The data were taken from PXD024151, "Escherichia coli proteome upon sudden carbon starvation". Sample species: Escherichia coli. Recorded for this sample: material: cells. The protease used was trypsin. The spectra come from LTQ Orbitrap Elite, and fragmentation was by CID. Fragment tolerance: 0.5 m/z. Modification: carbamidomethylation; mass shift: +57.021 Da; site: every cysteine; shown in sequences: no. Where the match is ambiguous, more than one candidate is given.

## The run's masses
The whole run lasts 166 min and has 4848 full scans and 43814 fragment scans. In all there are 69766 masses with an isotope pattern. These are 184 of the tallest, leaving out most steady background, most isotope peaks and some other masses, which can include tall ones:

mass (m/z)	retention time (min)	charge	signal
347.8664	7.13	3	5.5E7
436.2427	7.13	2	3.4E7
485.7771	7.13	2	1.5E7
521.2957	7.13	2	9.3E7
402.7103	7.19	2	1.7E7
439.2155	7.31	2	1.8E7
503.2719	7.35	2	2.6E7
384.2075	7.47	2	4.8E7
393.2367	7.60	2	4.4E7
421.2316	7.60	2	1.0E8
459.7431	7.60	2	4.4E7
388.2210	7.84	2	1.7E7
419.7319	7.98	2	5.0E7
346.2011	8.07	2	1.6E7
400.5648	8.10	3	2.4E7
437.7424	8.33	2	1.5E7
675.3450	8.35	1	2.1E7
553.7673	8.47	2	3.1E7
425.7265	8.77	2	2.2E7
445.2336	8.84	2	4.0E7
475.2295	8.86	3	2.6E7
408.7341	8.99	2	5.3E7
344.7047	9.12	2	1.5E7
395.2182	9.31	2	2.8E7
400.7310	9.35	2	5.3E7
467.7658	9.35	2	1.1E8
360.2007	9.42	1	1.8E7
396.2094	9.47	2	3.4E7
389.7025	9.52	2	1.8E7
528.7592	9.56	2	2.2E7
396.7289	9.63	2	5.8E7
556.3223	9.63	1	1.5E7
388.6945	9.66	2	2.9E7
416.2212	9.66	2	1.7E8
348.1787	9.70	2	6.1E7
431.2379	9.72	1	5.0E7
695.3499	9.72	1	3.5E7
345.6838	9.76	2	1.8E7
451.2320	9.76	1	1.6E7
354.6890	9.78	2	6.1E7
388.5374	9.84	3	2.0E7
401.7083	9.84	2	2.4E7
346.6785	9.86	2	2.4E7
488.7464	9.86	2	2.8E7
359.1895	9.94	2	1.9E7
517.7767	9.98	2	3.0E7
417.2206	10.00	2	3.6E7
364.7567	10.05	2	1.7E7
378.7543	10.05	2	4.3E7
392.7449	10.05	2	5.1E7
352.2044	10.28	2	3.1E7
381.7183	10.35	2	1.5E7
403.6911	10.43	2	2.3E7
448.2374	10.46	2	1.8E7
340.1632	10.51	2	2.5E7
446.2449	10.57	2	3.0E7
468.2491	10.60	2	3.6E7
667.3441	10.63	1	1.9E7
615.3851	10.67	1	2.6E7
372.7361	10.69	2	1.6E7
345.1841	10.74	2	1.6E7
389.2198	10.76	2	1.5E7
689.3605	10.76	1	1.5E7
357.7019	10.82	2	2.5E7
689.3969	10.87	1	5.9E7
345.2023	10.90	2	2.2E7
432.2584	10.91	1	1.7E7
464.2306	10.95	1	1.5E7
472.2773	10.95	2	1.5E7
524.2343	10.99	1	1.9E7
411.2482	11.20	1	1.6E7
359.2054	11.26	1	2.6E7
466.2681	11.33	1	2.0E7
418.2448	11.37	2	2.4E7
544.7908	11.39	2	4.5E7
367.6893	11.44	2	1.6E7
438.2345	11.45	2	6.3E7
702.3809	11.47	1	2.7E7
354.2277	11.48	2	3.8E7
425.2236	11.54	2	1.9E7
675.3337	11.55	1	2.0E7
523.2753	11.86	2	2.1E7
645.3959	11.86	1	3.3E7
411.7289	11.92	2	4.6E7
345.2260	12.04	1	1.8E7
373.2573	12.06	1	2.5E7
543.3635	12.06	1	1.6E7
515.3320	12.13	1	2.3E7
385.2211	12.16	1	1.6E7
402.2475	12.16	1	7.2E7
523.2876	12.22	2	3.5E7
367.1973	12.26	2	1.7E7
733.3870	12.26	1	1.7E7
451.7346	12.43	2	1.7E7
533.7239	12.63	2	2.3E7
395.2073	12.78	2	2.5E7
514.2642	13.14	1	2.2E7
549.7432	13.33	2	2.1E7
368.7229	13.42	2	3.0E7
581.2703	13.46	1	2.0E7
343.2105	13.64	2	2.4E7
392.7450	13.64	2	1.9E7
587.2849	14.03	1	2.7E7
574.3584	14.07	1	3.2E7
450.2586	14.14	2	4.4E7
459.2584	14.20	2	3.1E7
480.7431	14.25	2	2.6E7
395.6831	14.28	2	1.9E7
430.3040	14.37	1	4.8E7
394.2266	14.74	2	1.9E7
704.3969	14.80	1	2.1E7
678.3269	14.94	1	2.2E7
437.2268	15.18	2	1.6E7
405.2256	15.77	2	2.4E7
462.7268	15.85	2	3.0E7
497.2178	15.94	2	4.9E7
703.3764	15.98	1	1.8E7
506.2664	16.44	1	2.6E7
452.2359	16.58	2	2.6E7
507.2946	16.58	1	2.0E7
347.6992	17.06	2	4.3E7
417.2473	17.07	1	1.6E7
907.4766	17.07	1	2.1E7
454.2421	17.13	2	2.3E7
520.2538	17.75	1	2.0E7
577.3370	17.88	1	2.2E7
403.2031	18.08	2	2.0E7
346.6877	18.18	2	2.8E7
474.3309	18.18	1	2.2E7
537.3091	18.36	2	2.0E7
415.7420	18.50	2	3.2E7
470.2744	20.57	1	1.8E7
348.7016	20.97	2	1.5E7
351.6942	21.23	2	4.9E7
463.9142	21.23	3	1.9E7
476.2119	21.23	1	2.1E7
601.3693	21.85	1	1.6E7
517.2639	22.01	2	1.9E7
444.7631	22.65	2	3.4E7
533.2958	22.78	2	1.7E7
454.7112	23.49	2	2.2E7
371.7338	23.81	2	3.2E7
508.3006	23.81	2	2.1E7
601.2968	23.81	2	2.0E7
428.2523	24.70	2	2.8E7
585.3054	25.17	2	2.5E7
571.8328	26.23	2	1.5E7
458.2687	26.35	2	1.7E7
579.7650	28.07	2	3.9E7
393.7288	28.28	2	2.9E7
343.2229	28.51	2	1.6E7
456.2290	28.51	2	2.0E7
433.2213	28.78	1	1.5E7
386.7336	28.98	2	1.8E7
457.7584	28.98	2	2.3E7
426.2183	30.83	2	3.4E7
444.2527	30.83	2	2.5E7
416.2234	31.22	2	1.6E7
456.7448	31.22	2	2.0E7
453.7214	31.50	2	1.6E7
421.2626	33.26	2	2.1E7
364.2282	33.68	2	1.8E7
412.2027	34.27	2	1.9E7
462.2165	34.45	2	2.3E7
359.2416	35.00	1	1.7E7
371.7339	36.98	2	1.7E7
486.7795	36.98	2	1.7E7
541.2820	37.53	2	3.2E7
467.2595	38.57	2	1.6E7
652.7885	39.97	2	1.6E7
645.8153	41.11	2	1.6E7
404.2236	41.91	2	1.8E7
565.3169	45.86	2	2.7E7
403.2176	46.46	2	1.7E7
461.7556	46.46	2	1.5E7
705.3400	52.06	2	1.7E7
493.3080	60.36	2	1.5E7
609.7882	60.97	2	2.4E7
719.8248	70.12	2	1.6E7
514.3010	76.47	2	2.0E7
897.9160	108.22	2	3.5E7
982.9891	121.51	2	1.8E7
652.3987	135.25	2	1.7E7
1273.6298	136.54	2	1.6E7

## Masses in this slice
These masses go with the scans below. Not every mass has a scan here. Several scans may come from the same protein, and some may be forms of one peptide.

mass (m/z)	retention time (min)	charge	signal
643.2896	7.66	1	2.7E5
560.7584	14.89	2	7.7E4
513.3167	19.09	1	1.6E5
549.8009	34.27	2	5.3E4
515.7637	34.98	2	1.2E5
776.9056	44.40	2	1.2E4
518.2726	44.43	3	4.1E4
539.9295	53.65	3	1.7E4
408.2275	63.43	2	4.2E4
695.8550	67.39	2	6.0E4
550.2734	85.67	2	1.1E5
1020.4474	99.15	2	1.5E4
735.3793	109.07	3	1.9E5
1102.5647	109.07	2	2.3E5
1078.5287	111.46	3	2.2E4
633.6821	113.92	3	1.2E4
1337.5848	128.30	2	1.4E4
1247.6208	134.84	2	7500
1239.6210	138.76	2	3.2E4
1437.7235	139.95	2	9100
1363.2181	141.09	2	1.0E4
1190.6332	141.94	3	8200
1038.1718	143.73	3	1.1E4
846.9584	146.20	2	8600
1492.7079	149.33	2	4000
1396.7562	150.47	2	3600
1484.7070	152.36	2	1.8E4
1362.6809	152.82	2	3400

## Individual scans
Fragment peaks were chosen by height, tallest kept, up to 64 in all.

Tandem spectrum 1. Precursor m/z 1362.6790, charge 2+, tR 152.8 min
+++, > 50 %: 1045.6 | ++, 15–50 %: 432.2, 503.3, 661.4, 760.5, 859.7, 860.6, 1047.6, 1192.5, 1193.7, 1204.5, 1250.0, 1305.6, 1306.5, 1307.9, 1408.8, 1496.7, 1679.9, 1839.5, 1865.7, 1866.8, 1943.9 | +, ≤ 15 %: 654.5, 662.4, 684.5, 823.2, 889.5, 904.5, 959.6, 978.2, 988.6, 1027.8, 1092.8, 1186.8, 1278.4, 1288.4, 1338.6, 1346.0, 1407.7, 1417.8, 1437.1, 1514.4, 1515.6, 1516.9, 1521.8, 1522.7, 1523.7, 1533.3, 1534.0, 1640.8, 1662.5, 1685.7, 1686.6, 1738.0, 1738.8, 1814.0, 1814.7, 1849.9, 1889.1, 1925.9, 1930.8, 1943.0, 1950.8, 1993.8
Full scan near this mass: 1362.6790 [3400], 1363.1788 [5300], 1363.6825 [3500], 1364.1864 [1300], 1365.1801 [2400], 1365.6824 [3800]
Best hit: LLPATSAQEEYDTLFGEVVSAAADAR
Confidence: 0.99
Close rivals: -
Protein: Uncharacterized protein YddH (yddH, P76121)
Fragment assignments: {"y4": 432.2, "y5": 503.3, "b7": 654.5, "y7": 661.4, "y7 iso1": 662.4, "y8": 760.5, "y9": 859.7, "y10": 988.6, "y11": 1045.6, "b11-NH3": 1186.8, "y12": 1192.5, "y13": 1305.6, "y13 iso1": 1306.5, "b14-NH3": 1515.6, "y15": 1521.8, "y15 iso1": 1522.7, "b15": 1679.9, "y17": 1814.0, "y18-NH3": 1925.9, "y18": 1943.0, "y18 iso1": 1943.9}

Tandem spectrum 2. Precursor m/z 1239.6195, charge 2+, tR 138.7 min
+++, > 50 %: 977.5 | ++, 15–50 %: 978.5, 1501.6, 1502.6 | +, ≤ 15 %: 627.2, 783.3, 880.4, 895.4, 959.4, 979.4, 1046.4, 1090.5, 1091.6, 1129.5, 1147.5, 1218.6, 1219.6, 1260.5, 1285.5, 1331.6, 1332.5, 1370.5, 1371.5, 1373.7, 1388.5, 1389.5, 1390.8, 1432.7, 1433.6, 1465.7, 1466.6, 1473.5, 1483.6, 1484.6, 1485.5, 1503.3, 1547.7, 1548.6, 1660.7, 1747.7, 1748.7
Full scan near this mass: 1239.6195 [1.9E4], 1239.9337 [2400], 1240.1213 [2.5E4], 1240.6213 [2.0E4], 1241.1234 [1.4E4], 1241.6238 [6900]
Best hit: SESDLAQSLDTLQLPPGVTMGYR
Confidence: 0.99
Close rivals: -
Protein: NMN amidohydrolase-like protein YfaY (yfaY, P77808)
Fragment assignments: {"y5": 627.2, "y7": 783.3, "y8": 880.4, "y9": 977.5, "y9 iso1": 978.5, "b10": 1046.4, "y10": 1090.5, "y10 iso1": 1091.6, "b11-H2O": 1129.5, "b11": 1147.5, "y11": 1218.6, "y11 iso1": 1219.6, "b13-H2O": 1370.5, "b13": 1388.5, "b13 iso1": 1389.5, "y13": 1432.7, "y13 iso1": 1433.6, "b14-H2O": 1483.6, "b14": 1501.6, "b14 iso1": 1502.6, "y14": 1547.7, "y14 iso1": 1548.6}

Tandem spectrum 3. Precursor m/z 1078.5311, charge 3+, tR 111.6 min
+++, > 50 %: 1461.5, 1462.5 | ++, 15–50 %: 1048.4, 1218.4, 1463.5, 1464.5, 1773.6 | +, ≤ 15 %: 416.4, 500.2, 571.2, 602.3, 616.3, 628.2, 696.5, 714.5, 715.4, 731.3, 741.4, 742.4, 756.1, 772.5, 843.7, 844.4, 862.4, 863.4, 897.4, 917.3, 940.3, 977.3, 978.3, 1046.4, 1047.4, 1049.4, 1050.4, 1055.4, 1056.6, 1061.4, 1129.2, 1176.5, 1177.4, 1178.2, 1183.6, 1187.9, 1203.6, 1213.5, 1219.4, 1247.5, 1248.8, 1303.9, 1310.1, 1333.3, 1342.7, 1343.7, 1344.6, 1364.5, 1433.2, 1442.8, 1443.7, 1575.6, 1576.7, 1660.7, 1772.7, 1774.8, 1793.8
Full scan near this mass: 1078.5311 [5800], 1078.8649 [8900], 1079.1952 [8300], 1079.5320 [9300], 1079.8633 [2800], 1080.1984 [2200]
Best hit: DALEAAGLKADSAEVSMIPSTKADMDAETAPK
Confidence: 0.99
Close rivals: -
Protein: Probable transcriptional regulatory protein YebC (yebC, P0A8A0)
Fragment assignments: {"y4": 416.4, "b5": 500.2, "b6": 571.2, "y6": 616.3, "b7": 628.2, "y7": 731.3, "b8": 741.4, "y8": 862.4, "y8 iso1": 863.4, "b10 or b28+++": 940.3, "y9": 977.3, "y20++": 1046.4, "y10": 1048.4, "y10 iso1": 1049.4, "b11": 1055.4, "b11 iso1": 1056.6, "b23++": 1129.2, "y11": 1176.5, "b13": 1213.5, "y24++": 1247.5, "y25++": 1303.9, "b14": 1342.7, "y13": 1364.5, "y14-H2O": 1443.7, "y14": 1461.5, "y14 iso1": 1462.5, "b18": 1772.7}

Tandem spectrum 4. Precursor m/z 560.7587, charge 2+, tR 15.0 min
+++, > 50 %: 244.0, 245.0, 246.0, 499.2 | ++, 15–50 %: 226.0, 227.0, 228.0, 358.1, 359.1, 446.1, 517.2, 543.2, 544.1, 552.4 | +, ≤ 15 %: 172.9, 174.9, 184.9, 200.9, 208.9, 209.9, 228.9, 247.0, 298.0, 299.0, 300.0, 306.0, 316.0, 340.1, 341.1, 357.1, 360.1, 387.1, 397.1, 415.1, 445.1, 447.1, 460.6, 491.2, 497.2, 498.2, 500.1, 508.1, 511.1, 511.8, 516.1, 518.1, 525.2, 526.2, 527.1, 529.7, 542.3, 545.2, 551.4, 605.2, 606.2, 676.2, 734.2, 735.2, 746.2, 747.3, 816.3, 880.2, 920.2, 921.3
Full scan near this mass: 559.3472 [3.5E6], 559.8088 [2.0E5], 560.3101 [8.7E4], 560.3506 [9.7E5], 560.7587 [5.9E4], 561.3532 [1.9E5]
Best hit: VTGEENGQMR
Confidence: 0.90
Close rivals: -
Protein: HTH-type transcriptional regulator MalT (malT, Q8X701)
Fragment assignments: {"a2": 172.9, "y1": 174.9, "b2": 200.9, "y2": 306.0, "a4": 359.1, "b4": 387.1, "y8++": 460.6, "y4": 491.2, "y9++": 511.1, "b5": 516.1, "y5": 605.2, "y6": 734.2, "y6 iso1": 735.2, "y8": 920.2}

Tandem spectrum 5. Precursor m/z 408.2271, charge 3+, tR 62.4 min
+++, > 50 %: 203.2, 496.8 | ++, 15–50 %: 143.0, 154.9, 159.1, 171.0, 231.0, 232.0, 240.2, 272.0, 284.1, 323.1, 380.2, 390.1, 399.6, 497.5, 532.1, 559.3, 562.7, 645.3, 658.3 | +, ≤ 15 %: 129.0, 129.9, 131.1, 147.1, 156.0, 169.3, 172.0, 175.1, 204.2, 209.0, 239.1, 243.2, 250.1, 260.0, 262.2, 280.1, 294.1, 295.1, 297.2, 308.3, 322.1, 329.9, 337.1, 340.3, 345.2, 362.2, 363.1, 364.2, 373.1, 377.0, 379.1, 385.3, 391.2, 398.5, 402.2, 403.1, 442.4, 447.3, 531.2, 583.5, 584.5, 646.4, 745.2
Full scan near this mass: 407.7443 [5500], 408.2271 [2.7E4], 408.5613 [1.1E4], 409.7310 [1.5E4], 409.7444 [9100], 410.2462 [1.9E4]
Best hit: VMVEHEILPR
Confidence: 0.98
Close rivals: -
Protein: NMN amidohydrolase-like protein YfaY (yfaY, P77808)
Fragment assignments: {"y1": 175.1, "a2": 203.2, "b2": 231.0, "y2": 272.0, "y3": 385.3, "y7++": 447.3, "y8++": 496.8, "y9++": 562.7}

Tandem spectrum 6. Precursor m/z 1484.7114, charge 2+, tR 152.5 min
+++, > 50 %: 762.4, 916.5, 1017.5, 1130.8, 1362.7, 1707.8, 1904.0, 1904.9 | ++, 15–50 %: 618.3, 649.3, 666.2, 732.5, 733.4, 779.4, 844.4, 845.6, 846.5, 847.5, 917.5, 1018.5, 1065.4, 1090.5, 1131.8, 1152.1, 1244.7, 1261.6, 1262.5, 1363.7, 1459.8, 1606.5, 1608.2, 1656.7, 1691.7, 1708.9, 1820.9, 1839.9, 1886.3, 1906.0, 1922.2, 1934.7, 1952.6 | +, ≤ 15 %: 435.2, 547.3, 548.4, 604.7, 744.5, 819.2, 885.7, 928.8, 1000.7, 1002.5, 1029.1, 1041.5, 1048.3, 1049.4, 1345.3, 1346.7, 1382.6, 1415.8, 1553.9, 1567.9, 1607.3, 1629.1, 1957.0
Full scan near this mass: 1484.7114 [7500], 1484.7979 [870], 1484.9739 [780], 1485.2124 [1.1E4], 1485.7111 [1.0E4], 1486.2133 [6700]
Best hit: ADNSMFIGNDPVTDETMITALNALTEGK
Confidence: 0.99
Close rivals: -
Protein: Biopolymer transport protein ExbD (exbD, P0ABV4)
Fragment assignments: {"y5": 547.3, "y6": 618.3, "b6-NH3": 649.3, "b6": 666.2, "y7": 732.5, "y7 iso1": 733.4, "b7-NH3": 762.4, "b7": 779.4, "b8-NH3": 819.2, "y8": 845.6, "y8 iso1": 846.5, "y9": 916.5, "y9 iso1": 917.5, "y10": 1017.5, "y10 iso1": 1018.5, "b10-NH3": 1048.3, "b10": 1065.4, "y11": 1130.8, "y11 iso1": 1131.8, "y22++": 1152.1, "y12-NH3 or b12-NH3": 1244.7, "b12 or y12": 1261.6, "y13 or b13": 1362.7, "y16": 1707.8, "y16 iso1": 1708.9, "b17-H2O": 1820.9, "y18": 1904.0, "y18 iso1": 1904.9, "b18-NH3": 1934.7}

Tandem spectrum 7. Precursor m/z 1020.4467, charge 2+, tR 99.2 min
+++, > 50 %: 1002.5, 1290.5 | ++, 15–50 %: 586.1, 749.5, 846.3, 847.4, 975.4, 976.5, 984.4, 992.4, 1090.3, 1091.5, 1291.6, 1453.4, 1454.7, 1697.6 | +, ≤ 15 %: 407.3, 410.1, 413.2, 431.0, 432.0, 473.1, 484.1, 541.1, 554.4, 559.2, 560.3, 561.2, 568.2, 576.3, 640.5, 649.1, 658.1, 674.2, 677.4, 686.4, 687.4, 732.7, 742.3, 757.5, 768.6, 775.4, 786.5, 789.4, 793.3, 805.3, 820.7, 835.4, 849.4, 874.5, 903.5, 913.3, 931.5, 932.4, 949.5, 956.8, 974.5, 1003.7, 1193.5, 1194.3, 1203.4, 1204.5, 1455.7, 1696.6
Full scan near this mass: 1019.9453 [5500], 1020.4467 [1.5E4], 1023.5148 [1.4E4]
Best hit: NDIGWYSLDEGDNQQER via the M+1 peak
Confidence: 0.99
Close rivals: -
Protein: HTH-type transcriptional regulator MalT (malT, Q8X701)
Fragment assignments: {"y3": 432.0, "y4": 560.3, "b5-H2O": 568.2, "b5": 586.1, "y5": 674.2, "b6": 749.5, "y6": 789.4, "y7": 846.3, "y7 iso1": 847.4, "b8-H2O": 931.5, "b8": 949.5, "y8": 975.4, "y9": 1090.3, "y9 iso1": 1091.5, "b10": 1193.5, "b10 iso1": 1194.3, "y10": 1203.4, "y10 iso1": 1204.5, "y11": 1290.5, "y11 iso1": 1291.6, "y12": 1453.4, "y14": 1696.6}

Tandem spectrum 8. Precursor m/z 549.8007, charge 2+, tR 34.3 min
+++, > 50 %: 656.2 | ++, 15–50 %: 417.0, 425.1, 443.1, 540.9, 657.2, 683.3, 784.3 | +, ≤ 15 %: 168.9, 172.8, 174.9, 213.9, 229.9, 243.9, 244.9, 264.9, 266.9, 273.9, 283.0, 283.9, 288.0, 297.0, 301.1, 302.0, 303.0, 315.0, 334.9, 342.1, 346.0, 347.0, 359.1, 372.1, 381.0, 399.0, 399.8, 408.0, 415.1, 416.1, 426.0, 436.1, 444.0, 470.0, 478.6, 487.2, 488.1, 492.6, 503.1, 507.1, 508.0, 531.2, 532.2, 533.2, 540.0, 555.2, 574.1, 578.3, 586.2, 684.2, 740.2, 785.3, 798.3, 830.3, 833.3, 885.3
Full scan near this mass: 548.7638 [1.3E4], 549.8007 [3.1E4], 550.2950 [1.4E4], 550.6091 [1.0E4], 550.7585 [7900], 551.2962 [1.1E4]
Best hit: AAATQPAEALR
Confidence: 0.99
Close rivals: -
Protein: Lipoprotein-releasing system transmembrane protein LolC (lolC, P0ADC5)
Fragment assignments: {"y1": 174.9, "b3": 213.9, "y2": 288.0, "b4-H2O": 297.0, "b4": 315.0, "y3-NH3": 342.1, "y3": 359.1, "a5": 415.1, "b5-H2O": 425.1, "b5": 443.1, "b5 iso1": 444.0, "parent-H2O++": 540.9, "y6": 656.2, "y6 iso1": 657.2, "b8": 740.2, "y7": 784.3, "y7 iso1": 785.3, "y8": 885.3}

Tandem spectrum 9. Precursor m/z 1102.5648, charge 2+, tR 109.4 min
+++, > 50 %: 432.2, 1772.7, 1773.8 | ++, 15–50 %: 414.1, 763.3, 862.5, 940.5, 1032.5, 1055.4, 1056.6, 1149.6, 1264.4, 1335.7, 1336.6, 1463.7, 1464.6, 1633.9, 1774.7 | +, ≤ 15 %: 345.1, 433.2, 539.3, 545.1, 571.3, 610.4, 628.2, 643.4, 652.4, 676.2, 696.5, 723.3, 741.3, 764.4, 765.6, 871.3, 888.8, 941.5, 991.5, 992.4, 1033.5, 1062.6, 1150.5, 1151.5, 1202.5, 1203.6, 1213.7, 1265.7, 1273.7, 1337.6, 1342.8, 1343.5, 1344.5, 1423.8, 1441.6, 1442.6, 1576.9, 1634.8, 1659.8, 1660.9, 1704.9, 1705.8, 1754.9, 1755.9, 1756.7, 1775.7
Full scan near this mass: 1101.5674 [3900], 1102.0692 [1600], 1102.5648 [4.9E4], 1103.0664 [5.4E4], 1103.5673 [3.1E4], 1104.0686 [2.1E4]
Against scan 3, the neutral mass is about 1029.46 Da lighter. Shared peaks include scan 3's b6, b7, b8, b11, b13, b14 and b18. Moved by the same mass: scan 3's y14 to 432.2 (y4 here).
Best hit: DALEAAGLKADSAEVSMIPSTK
Confidence: 0.99
Close rivals: -
Protein: Probable transcriptional regulatory protein YebC (yebC, P0A8A0)
Fragment assignments: {"y4-H2O": 414.1, "y4": 432.2, "y4 iso1": 433.2, "y5": 545.1, "b6": 571.3, "b7-H2O": 610.4, "b7": 628.2, "y6": 676.2, "b8-H2O": 723.3, "b8": 741.3, "y7": 763.3, "y7 iso1": 764.4, "y8": 862.5, "y18++": 888.8, "b10": 940.5, "b10 iso1": 941.5, "y9": 991.5, "b11": 1055.4, "b11 iso1": 1056.6, "y10": 1062.6, "y11": 1149.6, "y11 iso1": 1150.5, "b13": 1213.7, "y12": 1264.4, "y13": 1335.7, "y13 iso1": 1336.6, "b14": 1342.8, "b15-H2O": 1423.8, "b15": 1441.6, "y14": 1463.7, "y14 iso1": 1464.6, "y15": 1576.9, "y16": 1633.9, "y16 iso1": 1634.8, "b17": 1659.8, "b17 iso1": 1660.9, "y17": 1704.9, "y17 iso1": 1705.8, "b18-H2O": 1754.9, "b18": 1772.7, "b18 iso1": 1773.8}

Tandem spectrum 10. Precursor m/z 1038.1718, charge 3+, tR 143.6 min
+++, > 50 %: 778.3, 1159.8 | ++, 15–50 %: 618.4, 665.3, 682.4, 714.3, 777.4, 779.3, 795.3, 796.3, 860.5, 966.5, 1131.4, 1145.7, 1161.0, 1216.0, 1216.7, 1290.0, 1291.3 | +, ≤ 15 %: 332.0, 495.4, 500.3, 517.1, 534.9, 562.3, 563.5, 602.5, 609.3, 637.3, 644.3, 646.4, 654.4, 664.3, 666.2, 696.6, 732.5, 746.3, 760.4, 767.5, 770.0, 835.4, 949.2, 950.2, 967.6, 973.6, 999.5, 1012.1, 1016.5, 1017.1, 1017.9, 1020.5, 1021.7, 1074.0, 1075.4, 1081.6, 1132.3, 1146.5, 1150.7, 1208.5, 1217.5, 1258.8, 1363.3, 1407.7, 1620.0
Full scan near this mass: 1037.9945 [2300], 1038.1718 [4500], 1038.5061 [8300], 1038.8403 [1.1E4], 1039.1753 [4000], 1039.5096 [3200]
Best hit: ADNSM(+15.99)FIGNDPVTDETMITALNALTEGKK
Confidence: 0.99
Close rivals: -
Protein: Biopolymer transport protein ExbD (exbD, P0ABV4)
Fragment assignments: {"y3": 332.0, "b5-H2O": 517.1, "y5": 562.3, "a6": 654.4, "b6-H2O": 664.3, "b6-NH3": 665.3, "b6-NH3 iso1": 666.2, "b6": 682.4, "y7 or y14++": 746.3, "b7-H2O": 777.4, "b7-NH3": 778.3, "b7-NH3 iso1": 779.3, "b7": 795.3, "b7 iso1": 796.3, "b8-NH3": 835.4, "y8": 860.5, "b9": 966.5, "b9 iso1": 967.6, "y9": 973.6, "y19++": 1016.5, "y20++": 1074.0, "b10": 1081.6, "y21++": 1131.4, "y11": 1145.7, "y11 iso1": 1146.5, "y22-H2O++": 1150.7, "y22++": 1159.8, "y23++": 1216.0, "y12": 1258.8, "y24++": 1290.0, "y25++": 1363.3, "y15": 1620.0}

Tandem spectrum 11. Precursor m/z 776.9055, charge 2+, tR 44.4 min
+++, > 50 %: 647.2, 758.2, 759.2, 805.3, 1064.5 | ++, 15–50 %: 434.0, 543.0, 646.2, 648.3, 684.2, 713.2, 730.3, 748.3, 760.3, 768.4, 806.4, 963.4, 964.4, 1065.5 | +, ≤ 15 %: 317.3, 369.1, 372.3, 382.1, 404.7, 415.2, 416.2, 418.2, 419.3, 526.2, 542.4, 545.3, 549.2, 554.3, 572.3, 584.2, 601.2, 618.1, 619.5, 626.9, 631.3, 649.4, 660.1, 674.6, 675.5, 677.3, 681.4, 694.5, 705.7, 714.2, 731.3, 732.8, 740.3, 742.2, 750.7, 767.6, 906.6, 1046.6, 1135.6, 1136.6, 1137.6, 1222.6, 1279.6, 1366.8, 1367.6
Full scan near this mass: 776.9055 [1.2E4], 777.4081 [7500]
Best hit: SVSGSATGTPYELRK
Confidence: 0.99
Close rivals: -
Protein: Aldehyde reductase Ahr (ahr, P27250)
Fragment assignments: {"b5": 418.2, "y4": 545.3, "b7-H2O": 572.3, "b8": 647.2, "b8 iso1": 648.3, "y13++": 684.2, "b9-H2O": 730.3, "b9-H2O iso1": 731.3, "b9": 748.3, "y6": 805.3, "y6 iso1": 806.4, "y7": 906.6, "y8": 963.4, "y8 iso1": 964.4, "y9-H2O": 1046.6, "y9": 1064.5, "y9 iso1": 1065.5, "y10": 1135.6, "y10 iso1": 1136.6, "b12": 1137.6, "y12": 1279.6}

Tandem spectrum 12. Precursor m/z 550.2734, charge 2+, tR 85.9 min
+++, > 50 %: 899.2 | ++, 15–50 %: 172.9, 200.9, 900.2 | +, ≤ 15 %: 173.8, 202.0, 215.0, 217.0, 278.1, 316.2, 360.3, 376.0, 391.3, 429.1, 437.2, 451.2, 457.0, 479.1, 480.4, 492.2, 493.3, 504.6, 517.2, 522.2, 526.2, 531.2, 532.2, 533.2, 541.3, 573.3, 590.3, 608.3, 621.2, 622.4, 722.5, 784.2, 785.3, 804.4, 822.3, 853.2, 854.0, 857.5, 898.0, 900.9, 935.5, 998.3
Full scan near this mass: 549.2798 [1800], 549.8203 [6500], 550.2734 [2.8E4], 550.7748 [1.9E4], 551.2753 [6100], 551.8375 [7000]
Best hit: TVDYETLMK
Confidence: 0.99
Close rivals: -
Protein: Biopolymer transport protein ExbD (exbD, P0ABV4)
Fragment assignments: {"a2": 172.9, "b2": 200.9, "b3": 316.2, "y3": 391.3, "a4": 451.2, "b4": 479.1, "y4": 492.2, "y4 iso1": 493.3, "parent-H2O++": 541.3, "y5": 621.2, "y6": 784.2, "y6 iso1": 785.3, "b7": 822.3, "y7": 899.2, "y7 iso1": 900.2}

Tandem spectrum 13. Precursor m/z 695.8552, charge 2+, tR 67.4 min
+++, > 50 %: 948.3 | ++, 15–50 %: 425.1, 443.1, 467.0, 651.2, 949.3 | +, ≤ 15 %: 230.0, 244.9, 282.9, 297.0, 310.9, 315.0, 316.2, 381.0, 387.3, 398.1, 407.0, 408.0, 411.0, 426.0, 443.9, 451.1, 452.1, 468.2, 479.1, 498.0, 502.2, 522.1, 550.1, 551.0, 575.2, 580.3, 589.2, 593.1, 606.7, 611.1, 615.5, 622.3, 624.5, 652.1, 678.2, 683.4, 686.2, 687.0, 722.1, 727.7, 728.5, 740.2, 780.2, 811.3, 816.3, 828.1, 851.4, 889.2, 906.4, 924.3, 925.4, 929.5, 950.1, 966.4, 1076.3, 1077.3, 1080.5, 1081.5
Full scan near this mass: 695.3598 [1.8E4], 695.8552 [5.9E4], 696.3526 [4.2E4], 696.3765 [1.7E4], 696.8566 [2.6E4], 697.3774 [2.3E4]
Compared with scan 8, this peptide measures about 292.11 Da heavier. The peaks in common include scan 8's b4, b5 and b8. Shifted by that mass: that scan's y1 to 467.0 (y3 here), y3 to 651.2 (y5 here), y6 to 948.3 (y8 here), y7 to 1076.3 (y9 here).
Best hit: AAATQPAEALRYE
Confidence: 0.99
Close rivals: -
Protein: Lipoprotein-releasing system transmembrane protein LolC (lolC, P0ADC5)
Fragment assignments: {"b4-H2O": 297.0, "y2": 310.9, "b4": 315.0, "b5-H2O": 425.1, "b5": 443.1, "b5 iso1": 443.9, "y3": 467.0, "y3 iso1": 468.2, "b6-H2O": 522.1, "y4 or y10-H2O++": 580.3, "b7-H2O": 593.1, "b7": 611.1, "y5": 651.2, "y5 iso1": 652.1, "parent-H2O++": 687.0, "b8": 740.2, "y6": 780.2, "b9": 811.3, "y7": 851.4, "b10": 924.3, "b10 iso1": 925.4, "y8": 948.3, "y8 iso1": 949.3, "y9": 1076.3, "y9 iso1": 1077.3, "b11": 1080.5, "b11 iso1": 1081.5}

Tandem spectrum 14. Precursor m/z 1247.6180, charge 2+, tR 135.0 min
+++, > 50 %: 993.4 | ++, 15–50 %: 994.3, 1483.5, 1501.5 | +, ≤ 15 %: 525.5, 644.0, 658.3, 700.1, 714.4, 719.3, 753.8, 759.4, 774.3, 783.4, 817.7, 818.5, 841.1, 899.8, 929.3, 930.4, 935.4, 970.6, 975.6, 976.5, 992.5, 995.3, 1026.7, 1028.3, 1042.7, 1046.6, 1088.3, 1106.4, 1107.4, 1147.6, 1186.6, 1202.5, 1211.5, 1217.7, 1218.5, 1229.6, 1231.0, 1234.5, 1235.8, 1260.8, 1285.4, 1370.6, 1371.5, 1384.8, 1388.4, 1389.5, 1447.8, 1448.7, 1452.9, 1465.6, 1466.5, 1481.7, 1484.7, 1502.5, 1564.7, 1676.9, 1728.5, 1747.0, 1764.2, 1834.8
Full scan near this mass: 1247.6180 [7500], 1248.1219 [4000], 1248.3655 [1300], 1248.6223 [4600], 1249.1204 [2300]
Relative to scan 2, this peptide measures about 16.00 Da heavier. Recurring here: scan 2's b10, b11, b13 and b14. Shifted by that mass: that scan's y9 to 993.4, y10 to 1106.4, y13 to 1448.7.
Best hit: SESDLAQSLDTLQLPPGVTM(+15.99)GYR
Confidence: 0.85
Close rivals: -
Protein: NMN amidohydrolase-like protein YfaY (yfaY, P77808)
Fragment assignments: {"y9": 993.4, "y9 iso1": 994.3, "b10": 1046.6, "y10": 1106.4, "y10 iso1": 1107.4, "b11": 1147.6, "y11-NH3": 1217.7, "y11-NH3 iso1": 1218.5, "b13-H2O": 1370.6, "b13": 1388.4, "b13 iso1": 1389.5, "y13": 1448.7, "b14-H2O": 1483.5, "b14": 1501.5, "b14 iso1": 1502.5, "y15": 1676.9}

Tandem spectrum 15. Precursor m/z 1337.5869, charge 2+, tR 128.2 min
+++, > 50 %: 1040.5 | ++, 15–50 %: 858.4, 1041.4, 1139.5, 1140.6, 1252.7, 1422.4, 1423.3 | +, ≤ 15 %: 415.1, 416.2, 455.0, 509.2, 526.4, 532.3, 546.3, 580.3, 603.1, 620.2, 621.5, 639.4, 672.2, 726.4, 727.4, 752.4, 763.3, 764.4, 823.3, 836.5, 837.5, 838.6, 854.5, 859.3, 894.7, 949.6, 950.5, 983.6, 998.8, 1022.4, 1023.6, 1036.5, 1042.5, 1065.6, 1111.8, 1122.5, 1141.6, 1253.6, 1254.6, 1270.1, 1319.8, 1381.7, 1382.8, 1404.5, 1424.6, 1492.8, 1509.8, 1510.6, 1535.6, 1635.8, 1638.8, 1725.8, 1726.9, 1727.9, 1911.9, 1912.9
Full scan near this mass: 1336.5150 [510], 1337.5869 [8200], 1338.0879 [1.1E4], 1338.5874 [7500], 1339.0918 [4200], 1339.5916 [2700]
Best hit: (-17.03)-QTMAMGCWSEQELVGEQGHWQAK
Confidence: 0.99
Close rivals: -
Protein: UDP-N-acetylmuramate--L-alanyl-gamma-D-glutamyl-meso-2,6-diaminoheptandioate ligase (mpl, P37773)
Fragment assignments: {"b4": 415.1, "y4": 532.3, "b5": 546.3, "b6": 603.1, "y6": 726.4, "y6 iso1": 727.4, "b7": 763.3, "y7-H2O": 836.5, "y7-NH3": 837.5, "y7": 854.5, "b8": 949.6, "y8": 983.6, "y9-H2O": 1022.4, "y9-NH3": 1023.6, "y9": 1040.5, "y9 iso1": 1041.4, "y10-NH3": 1122.5, "y10": 1139.5, "y11": 1252.7, "y11 iso1": 1253.6, "y12": 1381.7, "b12-H2O": 1404.5, "b12": 1422.4, "b12 iso1": 1423.3, "y13-NH3": 1492.8, "y13": 1509.8, "b13": 1535.6, "y14": 1638.8, "y15": 1725.8, "y15 iso1": 1726.9, "y16": 1911.9, "y16 iso1": 1912.9}

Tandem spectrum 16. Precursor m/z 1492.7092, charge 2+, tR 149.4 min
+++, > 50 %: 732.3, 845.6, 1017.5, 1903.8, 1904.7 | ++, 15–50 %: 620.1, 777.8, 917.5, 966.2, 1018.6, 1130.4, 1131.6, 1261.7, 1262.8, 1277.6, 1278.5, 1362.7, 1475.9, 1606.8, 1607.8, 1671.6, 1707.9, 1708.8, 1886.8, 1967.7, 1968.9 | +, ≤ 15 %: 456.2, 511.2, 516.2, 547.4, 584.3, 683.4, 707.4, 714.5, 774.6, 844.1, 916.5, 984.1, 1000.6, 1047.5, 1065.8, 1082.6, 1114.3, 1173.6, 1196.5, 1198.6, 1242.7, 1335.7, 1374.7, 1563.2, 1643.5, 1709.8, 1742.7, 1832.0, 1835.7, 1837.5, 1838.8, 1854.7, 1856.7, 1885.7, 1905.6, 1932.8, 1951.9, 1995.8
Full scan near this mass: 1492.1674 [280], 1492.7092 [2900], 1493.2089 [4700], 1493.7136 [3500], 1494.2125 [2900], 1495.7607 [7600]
Relative to scan 6, this peptide measures about 16.00 Da heavier. Recurring here: scan 6's y5, y7, y8, y9, y10, y11, y16 and y18.
Best hit: ADNSM(+15.99)FIGNDPVTDETMITALNALTEGK
Confidence: 0.90
Close rivals: -
Protein: Biopolymer transport protein ExbD (exbD, P0ABV4)
Fragment assignments: {"y5": 547.4, "y7-H2O": 714.5, "y7": 732.3, "y8": 845.6, "y9": 916.5, "b9": 966.2, "y10-NH3": 1000.6, "y10": 1017.5, "y10 iso1": 1018.6, "y11": 1130.4, "y12": 1261.7, "b12": 1277.6, "b12 iso1": 1278.5, "y13": 1362.7, "y15": 1606.8, "y15 iso1": 1607.8, "y16": 1707.9, "b17": 1854.7, "y18": 1903.8, "y18 iso1": 1904.7, "b18": 1967.7}

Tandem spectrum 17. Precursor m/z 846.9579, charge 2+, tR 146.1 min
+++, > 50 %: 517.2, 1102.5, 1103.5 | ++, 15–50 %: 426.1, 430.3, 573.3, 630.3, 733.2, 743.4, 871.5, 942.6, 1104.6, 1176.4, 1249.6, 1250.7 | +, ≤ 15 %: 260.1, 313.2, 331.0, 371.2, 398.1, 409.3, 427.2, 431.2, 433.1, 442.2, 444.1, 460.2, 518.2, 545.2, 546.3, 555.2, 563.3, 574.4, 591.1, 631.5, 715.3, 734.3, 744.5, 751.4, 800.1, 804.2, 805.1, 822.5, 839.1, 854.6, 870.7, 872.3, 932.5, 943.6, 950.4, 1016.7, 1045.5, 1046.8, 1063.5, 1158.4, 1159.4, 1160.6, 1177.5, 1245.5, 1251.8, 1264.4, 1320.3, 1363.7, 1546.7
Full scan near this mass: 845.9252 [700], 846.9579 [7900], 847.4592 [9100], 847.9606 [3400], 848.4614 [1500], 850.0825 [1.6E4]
Best hit: GTGDLFCAQLISGLLK
Confidence: 0.99
Close rivals: -
Protein: Pyridoxine/pyridoxal/pyridoxamine kinase (pdxK, Q8XBL0)
Fragment assignments: {"y2": 260.1, "b4-H2O": 313.2, "b4": 331.0, "b5-H2O": 426.1, "b5-H2O iso1": 427.2, "y4": 430.3, "y4 iso1": 431.2, "b5": 444.1, "y5": 517.2, "y5 iso1": 518.2, "a6": 563.3, "b6-H2O": 573.3, "b6-H2O iso1": 574.4, "b6": 591.1, "y6": 630.3, "y6 iso1": 631.5, "b7-H2O": 733.2, "b7-H2O iso1": 734.3, "y7": 743.4, "y7 iso1": 744.5, "b7": 751.4, "b8-H2O": 804.2, "b8-H2O iso1": 805.1, "y8-NH3": 854.6, "y8": 871.5, "y8 iso1": 872.3, "y9": 942.6, "y9 iso1": 943.6, "b9": 950.4, "b10-H2O": 1045.5, "b10": 1063.5, "y10": 1102.5, "y10 iso1": 1103.5, "b11-H2O": 1158.4, "b11-NH3": 1159.4, "b11-NH3 iso1": 1160.6, "b11": 1176.4, "b11 iso1": 1177.5, "b12-H2O": 1245.5, "y11": 1249.6, "y11 iso1": 1250.7, "b15": 1546.7}

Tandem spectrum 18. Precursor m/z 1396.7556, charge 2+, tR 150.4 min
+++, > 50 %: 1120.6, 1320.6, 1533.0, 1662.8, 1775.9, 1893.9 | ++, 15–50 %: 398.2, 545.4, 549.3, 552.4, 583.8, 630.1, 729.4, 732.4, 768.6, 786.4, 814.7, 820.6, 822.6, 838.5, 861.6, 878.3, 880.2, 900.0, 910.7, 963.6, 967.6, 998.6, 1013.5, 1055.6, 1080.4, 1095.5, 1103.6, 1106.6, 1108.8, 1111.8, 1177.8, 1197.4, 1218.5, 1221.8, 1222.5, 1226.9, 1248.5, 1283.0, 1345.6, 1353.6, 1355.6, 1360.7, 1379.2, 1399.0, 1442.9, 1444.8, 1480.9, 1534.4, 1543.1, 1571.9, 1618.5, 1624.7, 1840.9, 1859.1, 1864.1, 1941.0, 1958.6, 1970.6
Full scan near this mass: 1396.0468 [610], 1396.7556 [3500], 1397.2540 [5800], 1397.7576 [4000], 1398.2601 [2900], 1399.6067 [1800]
Best hit: TLAGLPGNLPSVTGASQETVLGAIFPANP
Confidence: 0.90
Close rivals: -
Protein: Anhydro-N-acetylmuramic acid kinase (anmK, P77570)
Fragment assignments: {"y4": 398.2, "y5": 545.4, "y7": 729.4, "y8-H2O": 768.6, "y8": 786.4, "b9-NH3": 820.6, "y10": 998.6, "b12-NH3": 1103.6, "b12": 1120.6, "b13": 1221.8, "y16": 1571.9, "y19": 1859.1, "b20": 1893.9}

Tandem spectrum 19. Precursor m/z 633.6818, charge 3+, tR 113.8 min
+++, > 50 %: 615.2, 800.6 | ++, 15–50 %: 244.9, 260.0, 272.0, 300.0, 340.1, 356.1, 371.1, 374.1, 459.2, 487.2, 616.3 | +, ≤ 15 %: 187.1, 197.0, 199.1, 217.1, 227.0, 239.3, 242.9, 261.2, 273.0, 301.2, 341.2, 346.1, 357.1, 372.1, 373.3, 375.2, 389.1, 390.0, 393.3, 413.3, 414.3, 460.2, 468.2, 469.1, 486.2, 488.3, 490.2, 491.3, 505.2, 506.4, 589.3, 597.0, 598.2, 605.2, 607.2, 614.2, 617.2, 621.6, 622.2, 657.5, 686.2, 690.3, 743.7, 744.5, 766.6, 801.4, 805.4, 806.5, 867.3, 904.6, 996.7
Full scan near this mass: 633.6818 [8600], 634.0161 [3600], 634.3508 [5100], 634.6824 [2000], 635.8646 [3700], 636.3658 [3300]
Best hit: LWLDEPLKVDSLSQQK
Confidence: 0.99
Close rivals: -
Protein: Lipoprotein-releasing system transmembrane protein LolC (lolC, P0ADC5)
Fragment assignments: {"a2": 272.0, "b2": 300.0, "b3": 413.3, "y4": 490.2, "y4 iso1": 491.3, "b5": 657.5, "y6": 690.3, "y14++": 800.6, "y7": 805.4, "b7": 867.3}

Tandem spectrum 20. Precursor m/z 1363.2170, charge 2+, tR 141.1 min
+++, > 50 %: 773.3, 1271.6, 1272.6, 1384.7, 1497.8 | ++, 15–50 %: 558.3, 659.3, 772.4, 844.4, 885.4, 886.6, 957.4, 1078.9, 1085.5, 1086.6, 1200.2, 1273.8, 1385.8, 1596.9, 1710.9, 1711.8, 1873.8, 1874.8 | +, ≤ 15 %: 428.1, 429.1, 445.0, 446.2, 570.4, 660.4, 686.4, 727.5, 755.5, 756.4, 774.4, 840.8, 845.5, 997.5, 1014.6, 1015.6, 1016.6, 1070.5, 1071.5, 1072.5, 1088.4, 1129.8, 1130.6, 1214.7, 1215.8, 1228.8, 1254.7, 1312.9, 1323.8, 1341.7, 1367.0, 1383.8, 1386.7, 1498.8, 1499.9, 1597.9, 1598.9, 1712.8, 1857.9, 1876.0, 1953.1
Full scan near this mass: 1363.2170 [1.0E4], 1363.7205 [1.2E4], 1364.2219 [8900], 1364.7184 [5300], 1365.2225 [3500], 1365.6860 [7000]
Best hit: (-17.03)-QTDLEPGKYNVILGEQLASQLGVNR
Confidence: 0.99
Close rivals: -
Protein: Lipoprotein-releasing system transmembrane protein LolC (lolC, P0ADC5)
Fragment assignments: {"y4-NH3": 428.1, "y4": 445.0, "y5": 558.3, "y6": 686.4, "y7-H2O": 755.5, "y7-NH3 or b14++": 756.4, "y7": 773.3, "y7 iso1": 774.4, "y8": 844.4, "y8 iso1": 845.5, "b16++": 885.4, "y9": 957.4, "b9-H2O": 997.5, "y20++": 1078.9, "y10": 1085.5, "y11": 1214.7, "y12-NH3": 1254.7, "y12": 1271.6, "y12 iso1": 1272.6, "b12": 1341.7, "y13": 1384.7, "y13 iso1": 1385.8, "y14": 1497.8, "y14 iso1": 1498.8, "y15": 1596.9, "y15 iso1": 1597.9, "y16": 1710.9, "y16 iso1": 1711.8, "y17": 1873.8, "y17 iso1": 1874.8, "b18": 1953.1}

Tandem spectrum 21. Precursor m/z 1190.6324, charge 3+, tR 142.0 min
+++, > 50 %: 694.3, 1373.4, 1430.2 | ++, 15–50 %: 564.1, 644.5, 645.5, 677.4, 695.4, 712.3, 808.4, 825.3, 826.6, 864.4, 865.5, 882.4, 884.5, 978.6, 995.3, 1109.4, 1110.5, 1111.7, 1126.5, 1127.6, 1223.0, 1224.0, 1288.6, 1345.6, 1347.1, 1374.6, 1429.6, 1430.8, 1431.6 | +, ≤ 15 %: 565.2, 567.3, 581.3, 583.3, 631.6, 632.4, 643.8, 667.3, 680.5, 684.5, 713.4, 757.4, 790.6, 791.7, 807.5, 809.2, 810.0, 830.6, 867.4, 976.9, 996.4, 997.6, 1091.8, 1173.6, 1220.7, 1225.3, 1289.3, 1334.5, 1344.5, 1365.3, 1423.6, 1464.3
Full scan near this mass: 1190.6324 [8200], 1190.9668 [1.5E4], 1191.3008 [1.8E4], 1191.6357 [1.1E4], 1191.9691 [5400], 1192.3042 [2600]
Best hit: ELQNNILGLMPQAILSSEHGSLNPQQLPETAVK
Confidence: 0.90
Close rivals: -
Protein: Lipoprotein-releasing system transmembrane protein LolC (lolC, P0ADC5)
Fragment assignments: {"b5-H2O": 581.3, "b6-H2O": 694.3, "b6-H2O iso1": 695.4, "b6": 712.3, "b6 iso1": 713.4, "y7": 757.4, "b7-NH3": 808.4, "b7": 825.3, "b8-H2O": 864.4, "y8-H2O": 867.4, "b8": 882.4, "y10": 1110.5, "b10": 1126.5, "b22++": 1173.6, "y23++": 1223.0, "y24++": 1288.6, "y26++": 1373.4, "y27++": 1430.2}

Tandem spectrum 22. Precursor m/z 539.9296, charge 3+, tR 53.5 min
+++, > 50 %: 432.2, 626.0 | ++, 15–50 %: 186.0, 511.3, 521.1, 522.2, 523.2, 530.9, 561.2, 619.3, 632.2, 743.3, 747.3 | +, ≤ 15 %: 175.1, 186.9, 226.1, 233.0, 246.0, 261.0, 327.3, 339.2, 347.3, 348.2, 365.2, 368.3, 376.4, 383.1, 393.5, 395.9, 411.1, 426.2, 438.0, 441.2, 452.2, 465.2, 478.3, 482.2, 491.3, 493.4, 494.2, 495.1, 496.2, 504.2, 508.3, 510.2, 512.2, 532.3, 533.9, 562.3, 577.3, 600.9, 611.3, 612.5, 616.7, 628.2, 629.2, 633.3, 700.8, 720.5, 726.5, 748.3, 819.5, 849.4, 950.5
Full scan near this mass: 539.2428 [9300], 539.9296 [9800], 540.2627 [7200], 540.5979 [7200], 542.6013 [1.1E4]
Best hit: (-17.03)-QAGKPYDKDAEWAR
Confidence: 0.99
Close rivals: -
Protein: Anhydro-N-acetylmuramic acid kinase (anmK, P77570)
Fragment assignments: {"y1": 175.1, "y2": 246.0, "b4": 368.3, "y3": 432.2, "y7++": 438.0, "b5": 465.2, "b9++": 494.2, "parent-H2O+++": 533.9, "y4": 561.2, "y4 iso1": 562.3, "y9++": 577.3, "y10-H2O++": 616.7, "y10++": 626.0, "b6": 628.2, "b6 iso1": 629.2, "y5": 632.2, "y5 iso1": 633.3, "b7": 743.3, "y6": 747.3, "y6 iso1": 748.3}

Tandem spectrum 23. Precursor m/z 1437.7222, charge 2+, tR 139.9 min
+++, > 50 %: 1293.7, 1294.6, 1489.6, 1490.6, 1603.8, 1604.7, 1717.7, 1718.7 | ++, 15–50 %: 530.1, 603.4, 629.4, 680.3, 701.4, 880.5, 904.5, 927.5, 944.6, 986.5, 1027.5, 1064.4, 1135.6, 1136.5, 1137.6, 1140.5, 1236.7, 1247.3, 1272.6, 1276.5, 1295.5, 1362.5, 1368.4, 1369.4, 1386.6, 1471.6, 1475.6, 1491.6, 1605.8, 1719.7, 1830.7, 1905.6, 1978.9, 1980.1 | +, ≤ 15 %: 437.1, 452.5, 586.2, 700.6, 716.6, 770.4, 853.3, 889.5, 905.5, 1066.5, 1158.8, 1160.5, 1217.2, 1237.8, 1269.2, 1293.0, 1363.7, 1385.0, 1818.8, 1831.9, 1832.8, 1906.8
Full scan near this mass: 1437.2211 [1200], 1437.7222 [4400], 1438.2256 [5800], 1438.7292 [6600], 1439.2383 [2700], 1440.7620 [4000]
Best hit: QAELPASAEFINNPVGTACGFAVQLNR
Confidence: 0.99
Close rivals: -
Protein: NMN amidohydrolase-like protein YfaY (yfaY, P77808)
Fragment assignments: {"y4": 530.1, "y5": 629.4, "b7-NH3": 680.3, "y6": 700.6, "b9-NH3": 880.5, "y8": 904.5, "y8 iso1": 905.5, "b10-NH3": 1027.5, "y9": 1064.4, "y10": 1135.6, "b11-NH3": 1140.5, "y23++": 1217.2, "y11": 1236.7, "y11 iso1": 1237.8, "y12": 1293.7, "y12 iso1": 1294.6, "y14": 1489.6, "y15": 1603.8, "y15 iso1": 1604.7, "y16": 1717.7, "y16 iso1": 1718.7, "y17": 1830.7, "y17 iso1": 1831.9}

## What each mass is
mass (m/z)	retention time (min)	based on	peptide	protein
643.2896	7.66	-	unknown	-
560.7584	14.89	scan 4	VTGEENGQMR	malT
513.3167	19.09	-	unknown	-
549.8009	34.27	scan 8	AAATQPAEALR	lolC
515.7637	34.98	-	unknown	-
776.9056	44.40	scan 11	SVSGSATGTPYELRK	ahr
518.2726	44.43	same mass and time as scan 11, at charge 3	SVSGSATGTPYELRK	ahr
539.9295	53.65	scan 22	(-17.03)-QAGKPYDKDAEWAR	anmK
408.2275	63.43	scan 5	VMVEHEILPR	yfaY
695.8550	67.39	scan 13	AAATQPAEALRYE	lolC
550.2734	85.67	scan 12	TVDYETLMK	exbD
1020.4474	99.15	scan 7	NDIGWYSLDEGDNQQER via the M+1 peak	malT
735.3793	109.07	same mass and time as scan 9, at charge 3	DALEAAGLKADSAEVSMIPSTK	yebC
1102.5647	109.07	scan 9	DALEAAGLKADSAEVSMIPSTK	yebC
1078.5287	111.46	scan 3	DALEAAGLKADSAEVSMIPSTKADMDAETAPK	yebC
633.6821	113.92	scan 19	LWLDEPLKVDSLSQQK	lolC
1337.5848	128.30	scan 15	(-17.03)-QTMAMGCWSEQELVGEQGHWQAK	mpl
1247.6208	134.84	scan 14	SESDLAQSLDTLQLPPGVTM(+15.99)GYR	yfaY
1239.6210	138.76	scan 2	SESDLAQSLDTLQLPPGVTMGYR	yfaY
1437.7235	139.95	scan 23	QAELPASAEFINNPVGTACGFAVQLNR	yfaY
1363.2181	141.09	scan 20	(-17.03)-QTDLEPGKYNVILGEQLASQLGVNR	lolC
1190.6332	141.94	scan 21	ELQNNILGLMPQAILSSEHGSLNPQQLPETAVK	lolC
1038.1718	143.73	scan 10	ADNSM(+15.99)FIGNDPVTDETMITALNALTEGKK	exbD
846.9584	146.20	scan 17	GTGDLFCAQLISGLLK	pdxK
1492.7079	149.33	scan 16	ADNSM(+15.99)FIGNDPVTDETMITALNALTEGK	exbD
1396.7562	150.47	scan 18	TLAGLPGNLPSVTGASQETVLGAIFPANP	anmK
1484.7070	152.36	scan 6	ADNSMFIGNDPVTDETMITALNALTEGK	exbD
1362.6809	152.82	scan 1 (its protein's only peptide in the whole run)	LLPATSAQEEYDTLFGEVVSAAADAR	yddH (rests on one peptide)

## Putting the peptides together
- Scans 2, 5, 14 and 23: 3 peptides of NMN amidohydrolase-like protein YfaY (yfaY, P77808). These scans cover residues 118-144, 159-168 and 190-212 of its 400 residues.
- Scans 3 and 9: 2 peptides of Probable transcriptional regulatory protein YebC (yebC, P0A8A0). These scans cover residues 184-215 of its 246 residues.
- Scans 4 and 7: 2 peptides of HTH-type transcriptional regulator MalT (malT, Q8X701). These scans cover residues 57-73 and 288-297 of its 901 residues.
- Scans 6, 10, 12 and 16: 3 peptides of Biopolymer transport protein ExbD (exbD, P0ABV4). These scans cover residues 70-98 and 109-117 of its 141 residues.
- Scans 8, 13, 19, 20 and 21: 5 peptides of Lipoprotein-releasing system transmembrane protein LolC (lolC, P0ADC5). These scans cover residues 54-86, 134-158, 224-239 and 387-399 of its 399 residues.
- Scans 18 and 22: 2 peptides of Anhydro-N-acetylmuramic acid kinase (anmK, P77570). These scans cover residues 202-215 and 341-369 of its 369 residues.